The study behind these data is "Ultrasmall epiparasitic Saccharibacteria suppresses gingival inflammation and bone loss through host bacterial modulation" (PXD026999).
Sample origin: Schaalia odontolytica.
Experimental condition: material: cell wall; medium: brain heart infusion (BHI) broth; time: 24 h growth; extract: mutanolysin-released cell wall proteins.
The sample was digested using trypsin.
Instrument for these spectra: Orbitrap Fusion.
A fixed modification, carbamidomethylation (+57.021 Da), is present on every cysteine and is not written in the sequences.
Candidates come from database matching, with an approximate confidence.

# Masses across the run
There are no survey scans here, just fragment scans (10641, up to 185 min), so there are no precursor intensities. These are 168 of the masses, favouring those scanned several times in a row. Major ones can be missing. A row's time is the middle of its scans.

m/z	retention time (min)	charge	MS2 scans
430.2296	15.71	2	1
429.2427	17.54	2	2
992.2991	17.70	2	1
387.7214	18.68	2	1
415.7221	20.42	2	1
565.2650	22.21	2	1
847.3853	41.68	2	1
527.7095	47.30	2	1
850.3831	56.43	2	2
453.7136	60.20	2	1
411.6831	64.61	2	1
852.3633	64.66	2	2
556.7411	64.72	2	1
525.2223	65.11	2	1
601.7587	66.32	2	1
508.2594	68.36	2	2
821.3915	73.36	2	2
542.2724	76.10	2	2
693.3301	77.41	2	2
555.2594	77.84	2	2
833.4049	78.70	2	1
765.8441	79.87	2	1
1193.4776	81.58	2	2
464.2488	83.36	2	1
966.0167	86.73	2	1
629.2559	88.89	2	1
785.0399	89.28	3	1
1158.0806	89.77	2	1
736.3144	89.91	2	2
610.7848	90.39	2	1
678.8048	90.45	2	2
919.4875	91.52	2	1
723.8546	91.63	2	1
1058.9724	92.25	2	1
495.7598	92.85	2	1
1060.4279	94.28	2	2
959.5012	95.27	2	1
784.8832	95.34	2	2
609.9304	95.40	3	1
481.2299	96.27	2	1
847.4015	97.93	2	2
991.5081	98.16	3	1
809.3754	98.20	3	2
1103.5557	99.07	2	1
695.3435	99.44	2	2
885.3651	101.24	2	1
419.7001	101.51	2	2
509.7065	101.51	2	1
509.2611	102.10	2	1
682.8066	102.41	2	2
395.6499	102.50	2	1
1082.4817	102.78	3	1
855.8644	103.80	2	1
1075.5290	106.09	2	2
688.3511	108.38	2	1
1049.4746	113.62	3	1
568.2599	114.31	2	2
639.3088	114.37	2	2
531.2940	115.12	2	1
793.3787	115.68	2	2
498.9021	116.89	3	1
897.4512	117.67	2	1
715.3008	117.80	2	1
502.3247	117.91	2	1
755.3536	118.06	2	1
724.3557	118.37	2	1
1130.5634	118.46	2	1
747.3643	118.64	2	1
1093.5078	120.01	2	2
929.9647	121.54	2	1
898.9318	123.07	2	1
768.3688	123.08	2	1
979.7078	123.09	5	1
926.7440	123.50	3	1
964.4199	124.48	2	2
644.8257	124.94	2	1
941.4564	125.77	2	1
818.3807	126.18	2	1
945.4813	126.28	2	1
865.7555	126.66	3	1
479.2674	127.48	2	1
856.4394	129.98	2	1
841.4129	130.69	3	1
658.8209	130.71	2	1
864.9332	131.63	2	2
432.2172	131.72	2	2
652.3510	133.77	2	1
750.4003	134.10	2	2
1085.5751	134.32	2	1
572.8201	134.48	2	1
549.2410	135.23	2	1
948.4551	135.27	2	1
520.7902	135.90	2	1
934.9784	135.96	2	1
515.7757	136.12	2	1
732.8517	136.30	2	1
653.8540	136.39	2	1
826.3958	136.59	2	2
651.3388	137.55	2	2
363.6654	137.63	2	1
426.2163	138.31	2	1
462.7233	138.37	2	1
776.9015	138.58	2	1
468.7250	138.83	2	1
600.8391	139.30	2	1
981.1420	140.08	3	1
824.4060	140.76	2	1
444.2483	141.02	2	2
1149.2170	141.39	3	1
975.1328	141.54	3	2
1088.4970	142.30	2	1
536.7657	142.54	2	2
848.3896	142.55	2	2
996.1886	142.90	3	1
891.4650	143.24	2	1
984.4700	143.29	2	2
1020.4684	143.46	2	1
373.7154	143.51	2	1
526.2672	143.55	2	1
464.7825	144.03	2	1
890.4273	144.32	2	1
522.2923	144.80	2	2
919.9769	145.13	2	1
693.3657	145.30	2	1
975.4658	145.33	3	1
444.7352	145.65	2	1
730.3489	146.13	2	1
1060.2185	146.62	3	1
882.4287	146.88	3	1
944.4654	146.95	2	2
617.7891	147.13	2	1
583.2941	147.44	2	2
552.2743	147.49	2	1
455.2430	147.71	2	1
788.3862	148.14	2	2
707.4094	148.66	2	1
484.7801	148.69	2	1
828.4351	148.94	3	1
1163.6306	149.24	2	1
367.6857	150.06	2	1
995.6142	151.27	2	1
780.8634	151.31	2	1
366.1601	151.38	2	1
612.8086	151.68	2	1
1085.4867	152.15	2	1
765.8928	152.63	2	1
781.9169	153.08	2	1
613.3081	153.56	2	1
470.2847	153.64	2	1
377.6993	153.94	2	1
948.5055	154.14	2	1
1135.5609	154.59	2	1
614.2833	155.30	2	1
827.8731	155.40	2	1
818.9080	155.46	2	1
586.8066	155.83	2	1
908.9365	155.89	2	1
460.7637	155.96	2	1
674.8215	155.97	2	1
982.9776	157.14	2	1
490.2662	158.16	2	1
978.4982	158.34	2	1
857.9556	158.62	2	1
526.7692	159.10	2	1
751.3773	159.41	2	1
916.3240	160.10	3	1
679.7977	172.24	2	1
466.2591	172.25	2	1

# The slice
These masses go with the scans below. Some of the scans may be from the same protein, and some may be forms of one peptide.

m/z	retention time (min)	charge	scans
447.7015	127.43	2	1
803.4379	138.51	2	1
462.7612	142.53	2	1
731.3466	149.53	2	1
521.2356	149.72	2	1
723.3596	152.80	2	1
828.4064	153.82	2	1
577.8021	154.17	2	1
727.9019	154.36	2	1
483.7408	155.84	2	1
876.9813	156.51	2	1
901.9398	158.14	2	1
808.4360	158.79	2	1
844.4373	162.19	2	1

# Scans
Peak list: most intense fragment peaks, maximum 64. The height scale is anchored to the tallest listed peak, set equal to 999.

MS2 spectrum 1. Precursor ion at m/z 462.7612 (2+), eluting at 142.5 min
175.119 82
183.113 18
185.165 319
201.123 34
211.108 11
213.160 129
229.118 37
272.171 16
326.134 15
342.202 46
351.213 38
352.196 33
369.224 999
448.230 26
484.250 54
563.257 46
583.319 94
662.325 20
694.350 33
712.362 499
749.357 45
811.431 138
Plausible peptides:
* IVEVDPPR, 99%
Protein: Glutamine ABC transporter ATP-binding protein (APY09_03270, A0A0V8RZ97)
Explained peaks:
y3: 369.224
y6: 712.362
a2: 185.165
y7: 811.431
b2: 213.160
y5: 583.319
y1: 175.119
y4: 484.250
b3: 342.202
y3-H2O: 351.213
internal VE: 229.118
internal VE-CO: 201.123
y6-H2O: 694.350
y3-NH3: 352.196
y2: 272.171
internal VE-H2O: 211.108

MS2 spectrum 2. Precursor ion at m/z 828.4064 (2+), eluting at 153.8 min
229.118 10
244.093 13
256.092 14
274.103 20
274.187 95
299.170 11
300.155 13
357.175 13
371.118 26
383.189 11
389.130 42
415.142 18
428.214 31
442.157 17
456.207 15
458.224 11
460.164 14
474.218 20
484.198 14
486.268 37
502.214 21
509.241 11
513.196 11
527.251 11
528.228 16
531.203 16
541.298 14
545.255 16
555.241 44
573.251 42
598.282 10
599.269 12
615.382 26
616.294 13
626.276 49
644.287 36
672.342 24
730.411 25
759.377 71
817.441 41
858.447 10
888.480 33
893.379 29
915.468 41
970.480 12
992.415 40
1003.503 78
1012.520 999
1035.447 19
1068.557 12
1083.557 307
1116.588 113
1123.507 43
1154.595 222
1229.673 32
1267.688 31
Plausible peptides:
* DGTDLAAPGVSWPDVR, 99%
Protein: Glutamine ABC transporter ATP-binding protein (APY09_03270, A0A0V8RZ97)
Explained peaks:
y9: 1012.520
y10: 1083.557
y11: 1154.595
y2: 274.187
y6: 759.377
b7-H2O: 626.276
b6-H2O: 555.241
b6: 573.251
b4: 389.130
y8: 915.468
y4: 486.268
b7: 644.287
y12: 1267.688
b4-H2O: 371.118
y5: 672.342
b5: 502.214
a5: 474.218
b3: 274.103
a6: 545.255
b3-H2O: 256.092
b5-H2O: 484.198
internal DLA: 300.155
a7: 616.294
y7: 858.447
internal DL: 229.118

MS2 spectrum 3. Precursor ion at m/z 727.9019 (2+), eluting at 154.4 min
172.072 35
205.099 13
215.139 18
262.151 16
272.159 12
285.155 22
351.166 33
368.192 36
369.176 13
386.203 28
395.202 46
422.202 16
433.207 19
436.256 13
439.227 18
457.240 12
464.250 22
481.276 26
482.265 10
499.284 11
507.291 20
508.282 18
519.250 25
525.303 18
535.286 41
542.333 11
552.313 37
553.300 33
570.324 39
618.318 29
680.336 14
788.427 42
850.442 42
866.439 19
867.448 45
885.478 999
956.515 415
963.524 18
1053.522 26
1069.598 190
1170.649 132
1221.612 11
Plausible peptides:
* GNLTLAPGLVAGESR, 99%
Protein: Glutamine ABC transporter ATP-binding protein (APY09_03270, A0A0V8RZ97)
Explained peaks:
y9: 885.478
y10: 956.515
y11: 1069.598
y12: 1170.649
y8: 788.427
b6: 570.324
b6-H2O: 552.313
b4-H2O: 368.192
b2: 172.072
b6-NH3: 553.300
y6: 618.318
b4: 386.203
b5-H2O: 481.276
y5: 519.250
b3: 285.155
internal LT: 215.139
y2: 262.151
b4-NH3: 369.176
b5: 499.284
b5-NH3: 482.265

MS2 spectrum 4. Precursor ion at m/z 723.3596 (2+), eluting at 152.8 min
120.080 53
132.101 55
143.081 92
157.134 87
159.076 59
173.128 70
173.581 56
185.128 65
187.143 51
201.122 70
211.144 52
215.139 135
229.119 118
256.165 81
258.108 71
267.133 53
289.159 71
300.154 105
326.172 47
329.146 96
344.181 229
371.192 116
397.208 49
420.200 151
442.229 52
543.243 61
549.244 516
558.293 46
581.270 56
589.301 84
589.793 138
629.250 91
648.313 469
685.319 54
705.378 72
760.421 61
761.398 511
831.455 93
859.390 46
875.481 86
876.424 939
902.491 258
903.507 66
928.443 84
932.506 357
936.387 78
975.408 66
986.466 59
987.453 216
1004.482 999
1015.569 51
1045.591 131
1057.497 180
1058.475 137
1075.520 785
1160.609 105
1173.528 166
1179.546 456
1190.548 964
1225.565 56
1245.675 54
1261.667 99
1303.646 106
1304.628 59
Plausible peptides:
* AALDAQDLVEMNR, 99%
Protein: Glycine/betaine ABC transporter (APY09_03505, A0A0V8RZB9)
Explained peaks:
y8: 1004.482
y10: 1190.548
y7: 876.424
y9: 1075.520
y4: 549.244
y6: 761.398
y5: 648.313
y8-NH3: 987.453
y10-NH3: 1173.528
y3: 420.200
internal LD: 229.119
b4: 371.192
internal ALD: 300.154
b2: 143.081
internal AL-CO: 157.134
b3: 256.165
y2: 289.159
internal LD-CO: 201.122
internal AL: 185.128
y8-H2O: 986.466
b7: 685.319
b5: 442.229
y7-NH3: 859.390

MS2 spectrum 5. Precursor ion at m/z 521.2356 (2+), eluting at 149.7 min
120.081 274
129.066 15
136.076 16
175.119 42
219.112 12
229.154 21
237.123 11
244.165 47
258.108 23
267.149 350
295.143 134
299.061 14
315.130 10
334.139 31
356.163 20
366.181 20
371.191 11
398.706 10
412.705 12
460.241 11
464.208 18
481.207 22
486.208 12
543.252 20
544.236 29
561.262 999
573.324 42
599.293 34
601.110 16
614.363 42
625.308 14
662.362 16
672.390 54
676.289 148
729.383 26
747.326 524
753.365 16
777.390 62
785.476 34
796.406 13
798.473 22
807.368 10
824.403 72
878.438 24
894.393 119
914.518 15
Plausible peptides:
* FFADPSSDR, 99%
Protein: Glutamine ABC transporter ATP-binding protein (APY09_03270, A0A0V8RZ97)
Explained peaks:
y5: 561.262
y7: 747.326
a2: 267.149
immonium F: 120.081
y6: 676.289
b2: 295.143
y8: 894.393
y1: 175.119
internal FAD: 334.139
y5-NH3: 544.236
b4: 481.207
b3: 366.181
y5-H2O: 543.252
y4: 464.208
internal FA: 219.112

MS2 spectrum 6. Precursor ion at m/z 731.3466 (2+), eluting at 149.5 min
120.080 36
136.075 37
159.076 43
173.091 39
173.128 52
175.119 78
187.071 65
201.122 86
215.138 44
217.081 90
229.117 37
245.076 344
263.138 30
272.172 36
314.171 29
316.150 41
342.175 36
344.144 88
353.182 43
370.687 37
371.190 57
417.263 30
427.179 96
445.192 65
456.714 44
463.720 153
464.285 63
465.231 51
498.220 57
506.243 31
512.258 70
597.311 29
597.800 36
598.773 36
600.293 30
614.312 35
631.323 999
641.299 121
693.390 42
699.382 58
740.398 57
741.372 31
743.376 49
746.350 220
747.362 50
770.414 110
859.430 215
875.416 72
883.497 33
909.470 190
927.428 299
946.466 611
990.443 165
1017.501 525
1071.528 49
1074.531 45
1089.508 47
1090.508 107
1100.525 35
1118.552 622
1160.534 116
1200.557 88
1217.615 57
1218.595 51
Plausible peptides:
* DEVTASLDPEMVR, 99%
Protein: Glutamine ABC transporter ATP-binding protein (APY09_03270, A0A0V8RZ97)
Explained peaks:
y5: 631.323
y10: 1118.552
y8: 946.466
y9: 1017.501
b2: 245.076
y6: 746.350
y7: 859.430
b4-H2O: 427.179
a2: 217.081
b3: 344.144
internal VT: 201.122
y1: 175.119
b4: 445.192
b5-H2O: 498.220
y11: 1217.615
internal VT-CO: 173.128
internal AS: 159.076
a3: 316.150
internal TA: 173.091
internal EV: 229.117

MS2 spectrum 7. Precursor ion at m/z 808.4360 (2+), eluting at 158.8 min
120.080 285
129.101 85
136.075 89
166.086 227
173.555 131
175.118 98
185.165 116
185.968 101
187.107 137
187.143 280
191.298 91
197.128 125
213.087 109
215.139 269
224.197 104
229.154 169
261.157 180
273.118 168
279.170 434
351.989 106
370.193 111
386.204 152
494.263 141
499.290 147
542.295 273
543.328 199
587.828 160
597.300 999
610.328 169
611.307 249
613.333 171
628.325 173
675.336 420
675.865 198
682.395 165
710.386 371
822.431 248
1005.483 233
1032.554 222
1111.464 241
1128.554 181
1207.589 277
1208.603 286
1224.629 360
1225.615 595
Plausible peptides:
* TINGLEPINSGQILF, 99%
Protein: Glutamine ABC transporter ATP-binding protein (APY09_03270, A0A0V8RZ97)
Explained peaks:
internal PINSGQ: 597.300
y2: 279.170
b12: 1224.629
b12-NH3 13C: 1208.603
immonium F: 120.080
a2: 187.143
b12-NH3: 1207.589
b2: 215.139
b6-NH3: 611.307
y1: 166.086
y2-H2O: 261.157
b6: 628.325
b6-H2O: 610.328
internal SGQ: 273.118
b4: 386.204
b5: 499.290
b2-H2O: 197.128

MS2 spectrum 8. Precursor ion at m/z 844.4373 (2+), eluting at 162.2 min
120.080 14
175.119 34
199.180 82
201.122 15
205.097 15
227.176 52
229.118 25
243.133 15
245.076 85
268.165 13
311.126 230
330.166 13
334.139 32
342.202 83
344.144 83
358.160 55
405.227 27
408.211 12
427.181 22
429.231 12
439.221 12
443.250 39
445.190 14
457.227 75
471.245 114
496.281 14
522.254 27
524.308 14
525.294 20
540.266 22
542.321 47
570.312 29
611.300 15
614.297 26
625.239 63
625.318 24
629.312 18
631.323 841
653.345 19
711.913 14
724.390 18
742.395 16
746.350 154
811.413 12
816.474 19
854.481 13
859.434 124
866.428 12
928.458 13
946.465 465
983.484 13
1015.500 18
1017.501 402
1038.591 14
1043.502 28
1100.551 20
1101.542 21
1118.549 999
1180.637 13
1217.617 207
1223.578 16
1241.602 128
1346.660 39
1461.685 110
Compared with scan 6, the neutral mass is about 226.18 Da heavier. Recurring here: scan 6's y1, y5, y6, y7, y8, y9, y10 and y11. Shifted by that mass: scan 6's b3 to 570.312 (b5 here).
Plausible peptides:
* LLDEVTASLDPEMVR, 99%
Protein: Glutamine ABC transporter ATP-binding protein (APY09_03270, A0A0V8RZ97)
Explained peaks:
y10: 1118.549
y5: 631.323
y8: 946.465
y9: 1017.501
y11: 1217.617
y6: 746.350
y7: 859.434
b4: 471.245
y13: 1461.685
internal DE: 245.076
b3: 342.202
internal DEV: 344.144
a2: 199.180
internal LDEV: 457.227
internal LDE: 358.160
b2: 227.176
a5: 542.321
a4: 443.250
y12: 1346.660
y1: 175.119
b5: 570.312
y3: 405.227
y5-NH3: 614.297
internal LD: 229.118
b6-H2O: 653.345
b7-H2O: 724.390
b7: 742.395
internal VT: 201.122
internal DEVT: 445.190
internal EVT: 330.166
y8-H2O: 928.458
b8-H2O: 811.413

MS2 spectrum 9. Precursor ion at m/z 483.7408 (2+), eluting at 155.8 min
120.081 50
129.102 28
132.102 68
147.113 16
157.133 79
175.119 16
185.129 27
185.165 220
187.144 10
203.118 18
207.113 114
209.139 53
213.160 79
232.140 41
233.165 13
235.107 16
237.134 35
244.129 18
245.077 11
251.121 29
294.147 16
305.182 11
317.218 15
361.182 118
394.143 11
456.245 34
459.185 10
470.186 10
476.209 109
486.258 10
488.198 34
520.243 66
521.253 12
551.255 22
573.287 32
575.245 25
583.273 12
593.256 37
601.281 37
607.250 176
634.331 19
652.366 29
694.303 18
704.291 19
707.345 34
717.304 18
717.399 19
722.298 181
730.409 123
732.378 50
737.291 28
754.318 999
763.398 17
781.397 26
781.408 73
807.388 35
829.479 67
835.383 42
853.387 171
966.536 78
Plausible peptides:
* IVFMDEGR, 99%
Protein: Glutamine ABC transporter ATP-binding protein (APY09_03270, A0A0V8RZ97)
Explained peaks:
y6: 754.318
a2: 185.165
y5: 607.250
y7: 853.387
y3: 361.182
y4: 476.209
b2: 213.160
immonium F: 120.081
y7-H2O: 835.383
y2: 232.140
y6-NH3: 737.291
y1: 175.119
internal DE: 245.077
internal FMD: 394.143
y4-NH3: 459.185

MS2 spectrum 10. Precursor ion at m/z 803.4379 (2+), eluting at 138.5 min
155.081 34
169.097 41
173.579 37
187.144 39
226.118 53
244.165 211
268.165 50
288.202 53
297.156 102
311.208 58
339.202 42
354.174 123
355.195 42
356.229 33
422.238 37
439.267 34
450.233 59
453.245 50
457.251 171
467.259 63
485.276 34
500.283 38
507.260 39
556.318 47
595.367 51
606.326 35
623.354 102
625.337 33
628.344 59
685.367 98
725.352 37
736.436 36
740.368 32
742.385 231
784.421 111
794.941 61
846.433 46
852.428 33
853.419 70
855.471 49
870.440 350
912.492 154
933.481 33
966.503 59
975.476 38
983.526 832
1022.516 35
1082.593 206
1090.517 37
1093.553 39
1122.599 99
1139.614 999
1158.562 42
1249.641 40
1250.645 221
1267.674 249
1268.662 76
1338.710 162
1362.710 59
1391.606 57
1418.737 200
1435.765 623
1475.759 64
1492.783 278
Plausible peptides:
* IGPAQGVLQNQQQPK, 99%
Protein: Protein translocase subunit SecD (secD, A0A0V8RR60)
Explained peaks:
y10: 1139.614
y8: 983.526
y13: 1435.765
y7: 870.440
y14: 1492.783
y11: 1267.674
y6: 742.385
y11-NH3: 1250.645
y2: 244.165
y9: 1082.593
y13-NH3: 1418.737
y12: 1338.710
internal QQP: 354.174
internal PAQ: 297.156
b7: 623.354
y7-NH3: 853.419
y14-NH3: 1475.759
b5: 467.259
y5: 628.344
b13: 1362.710
b5-NH3: 450.233
y8-NH3: 966.503
a4: 311.208
internal QP: 226.118
b3: 268.165
internal PAQGV: 453.245
b4: 339.202
y3-NH3: 355.195
internal PA: 169.097
b6-NH3: 507.260
y4: 500.283
y6-NH3: 725.352
b8: 736.436
b7-NH3: 606.326
a5: 439.267
internal GP: 155.081

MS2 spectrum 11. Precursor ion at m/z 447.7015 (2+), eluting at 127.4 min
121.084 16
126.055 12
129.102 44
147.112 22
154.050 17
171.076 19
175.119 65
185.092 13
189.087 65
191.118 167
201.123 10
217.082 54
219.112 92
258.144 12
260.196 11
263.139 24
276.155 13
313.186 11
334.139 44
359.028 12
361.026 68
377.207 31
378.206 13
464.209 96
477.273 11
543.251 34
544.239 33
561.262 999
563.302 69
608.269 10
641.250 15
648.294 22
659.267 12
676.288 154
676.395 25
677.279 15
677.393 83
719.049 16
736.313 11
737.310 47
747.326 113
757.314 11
Against scan 5, this peptide measures about 147.07 Da lighter. The peaks in common include that scan's y1, y4, y5, y6 and y7. Shifted by that mass: that scan's b3 to 219.112 (b2 here), b4 to 334.139 (b3 here).
Plausible peptides:
* FADPSSDR, 99%
Protein: Glutamine ABC transporter ATP-binding protein (APY09_03270, A0A0V8RZ97)
Explained peaks:
y5: 561.262
a2: 191.118
y6: 676.288
y7: 747.326
y4: 464.209
b2: 219.112
y1: 175.119
b3: 334.139
y5-H2O: 543.251
y5-NH3: 544.239
internal PS: 185.092
y6-NH3: 659.267

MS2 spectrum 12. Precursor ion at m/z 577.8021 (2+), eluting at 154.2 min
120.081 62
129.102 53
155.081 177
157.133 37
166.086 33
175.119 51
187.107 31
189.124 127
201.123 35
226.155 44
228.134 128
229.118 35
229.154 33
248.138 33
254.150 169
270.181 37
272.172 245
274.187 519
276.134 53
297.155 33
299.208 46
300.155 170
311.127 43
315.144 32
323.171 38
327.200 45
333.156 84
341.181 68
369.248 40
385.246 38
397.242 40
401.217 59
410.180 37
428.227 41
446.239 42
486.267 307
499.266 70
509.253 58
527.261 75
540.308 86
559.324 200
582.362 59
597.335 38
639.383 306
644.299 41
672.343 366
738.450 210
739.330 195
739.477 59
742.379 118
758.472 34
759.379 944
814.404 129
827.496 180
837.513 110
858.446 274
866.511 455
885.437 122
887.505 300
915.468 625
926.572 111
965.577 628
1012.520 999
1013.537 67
Relative to scan 2, this peptide measures about 501.21 Da lighter. Recurring here: that scan's y2, y4, y5, y6, y7, y8 and y9.
Plausible peptides:
* AAPGVSWPDVR, 99%
Protein: Glutamine ABC transporter ATP-binding protein (APY09_03270, A0A0V8RZ97)
Explained peaks:
y9: 1012.520
y6: 759.379
y8: 915.468
y2: 274.187
y5: 672.343
y4: 486.267
y7: 858.446
internal PG: 155.081
internal PGV: 254.150
internal PGVSW: 527.261
internal PGVS: 341.181
y1: 175.119
b4: 297.155
internal VS: 187.107

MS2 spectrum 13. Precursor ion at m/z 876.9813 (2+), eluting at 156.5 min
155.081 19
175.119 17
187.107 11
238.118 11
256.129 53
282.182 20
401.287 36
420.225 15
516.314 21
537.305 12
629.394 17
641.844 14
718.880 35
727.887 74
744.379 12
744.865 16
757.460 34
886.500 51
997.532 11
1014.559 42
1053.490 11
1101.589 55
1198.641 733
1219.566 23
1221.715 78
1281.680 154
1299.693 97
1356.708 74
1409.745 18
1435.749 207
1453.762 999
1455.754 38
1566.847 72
Plausible peptides:
* VSIPGTPSQEQLDLIR, 99%
Protein: Protein translocase subunit SecD (secD, A0A0V8RR60)
Explained peaks:
y13: 1453.762
y10: 1198.641
y13-H2O: 1435.749
y11-H2O: 1281.680
y11: 1299.693
y12: 1356.708
y14: 1566.847
y9: 1101.589
internal PGT: 256.129
y7: 886.500
y8: 1014.559
y3: 401.287
y6: 757.460
y4: 516.314
b3-H2O: 282.182
internal PG: 155.081
y1: 175.119
y5: 629.394
b6-H2O: 537.305
b2: 187.107
internal PGT-H2O: 238.118
y8-NH3: 997.532

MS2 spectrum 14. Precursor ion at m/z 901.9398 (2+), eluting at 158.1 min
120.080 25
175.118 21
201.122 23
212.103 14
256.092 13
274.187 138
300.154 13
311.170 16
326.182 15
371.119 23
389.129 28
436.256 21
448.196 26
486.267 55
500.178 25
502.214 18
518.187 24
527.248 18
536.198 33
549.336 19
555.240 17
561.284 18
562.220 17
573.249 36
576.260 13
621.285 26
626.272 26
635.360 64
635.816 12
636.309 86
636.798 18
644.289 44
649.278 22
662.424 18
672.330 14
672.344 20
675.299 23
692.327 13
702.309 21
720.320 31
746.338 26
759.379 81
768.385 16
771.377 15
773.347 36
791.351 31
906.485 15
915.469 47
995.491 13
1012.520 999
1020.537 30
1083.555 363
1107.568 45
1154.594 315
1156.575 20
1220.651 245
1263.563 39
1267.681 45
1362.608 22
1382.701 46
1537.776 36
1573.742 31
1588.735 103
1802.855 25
Relative to scan 2, this peptide measures about 147.07 Da heavier. Recurring here: scan 2's y4, y5, y6, y8, y9, y10, y11 and y12. Moved by the same mass: scan 2's b4 to 536.198 (b5 here), b5 to 649.278 (b6 here), b6 to 720.320 (b7 here), b7 to 791.351 (b8 here).
Plausible peptides:
* FDGTDLAAPGVSWPDVR, 99%
Protein: Glutamine ABC transporter ATP-binding protein (APY09_03270, A0A0V8RZ97)
Explained peaks:
y9: 1012.520
y10: 1083.555
y11: 1154.594
y2: 274.187
y6: 759.379
y4: 486.267
y8: 915.469
y13: 1382.701
y12: 1267.681
b8-H2O: 773.347
b5: 536.198
b8: 791.351
b7: 720.320
internal DGTD: 389.129
a6: 621.285
immonium F: 120.080
b5-H2O: 518.187
b6: 649.278
y1: 175.118
b7-H2O: 702.309
y5: 672.344
a7: 692.327
internal DLA: 300.154
y9-NH3: 995.491

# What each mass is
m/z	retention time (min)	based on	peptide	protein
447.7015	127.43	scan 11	FADPSSDR	Glutamine ABC transporter ATP-binding protein (A0A0V8RZ97)
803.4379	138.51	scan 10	IGPAQGVLQNQQQPK	secD
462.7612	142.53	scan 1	IVEVDPPR	Glutamine ABC transporter ATP-binding protein (A0A0V8RZ97)
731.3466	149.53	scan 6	DEVTASLDPEMVR	Glutamine ABC transporter ATP-binding protein (A0A0V8RZ97)
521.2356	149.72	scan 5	FFADPSSDR	Glutamine ABC transporter ATP-binding protein (A0A0V8RZ97)
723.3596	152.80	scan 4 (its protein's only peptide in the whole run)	AALDAQDLVEMNR	Glycine/betaine ABC transporter (A0A0V8RZB9) (rests on one peptide)
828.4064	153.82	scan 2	DGTDLAAPGVSWPDVR	Glutamine ABC transporter ATP-binding protein (A0A0V8RZ97)
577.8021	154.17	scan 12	AAPGVSWPDVR	Glutamine ABC transporter ATP-binding protein (A0A0V8RZ97)
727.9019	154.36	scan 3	GNLTLAPGLVAGESR	Glutamine ABC transporter ATP-binding protein (A0A0V8RZ97)
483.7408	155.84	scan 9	IVFMDEGR	Glutamine ABC transporter ATP-binding protein (A0A0V8RZ97)
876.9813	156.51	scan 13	VSIPGTPSQEQLDLIR	secD
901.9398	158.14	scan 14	FDGTDLAAPGVSWPDVR	Glutamine ABC transporter ATP-binding protein (A0A0V8RZ97)
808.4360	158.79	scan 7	TINGLEPINSGQILF	Glutamine ABC transporter ATP-binding protein (A0A0V8RZ97)
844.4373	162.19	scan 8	LLDEVTASLDPEMVR	Glutamine ABC transporter ATP-binding protein (A0A0V8RZ97)

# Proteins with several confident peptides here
- Scans 1, 2, 3, 5, 6, 7, 8, 9, 11, 12 and 14: 11 peptides of Glutamine ABC transporter ATP-binding protein (APY09_03270, A0A0V8RZ97). These scans cover residues 55-85, 105-119, 168-182, 215-230 and 232-240 of its 255 residues.
- Scans 10 and 13: 2 peptides of Protein translocase subunit SecD (secD, A0A0V8RR60). These scans cover residues 101-116 and 129-143 of its 654 residues.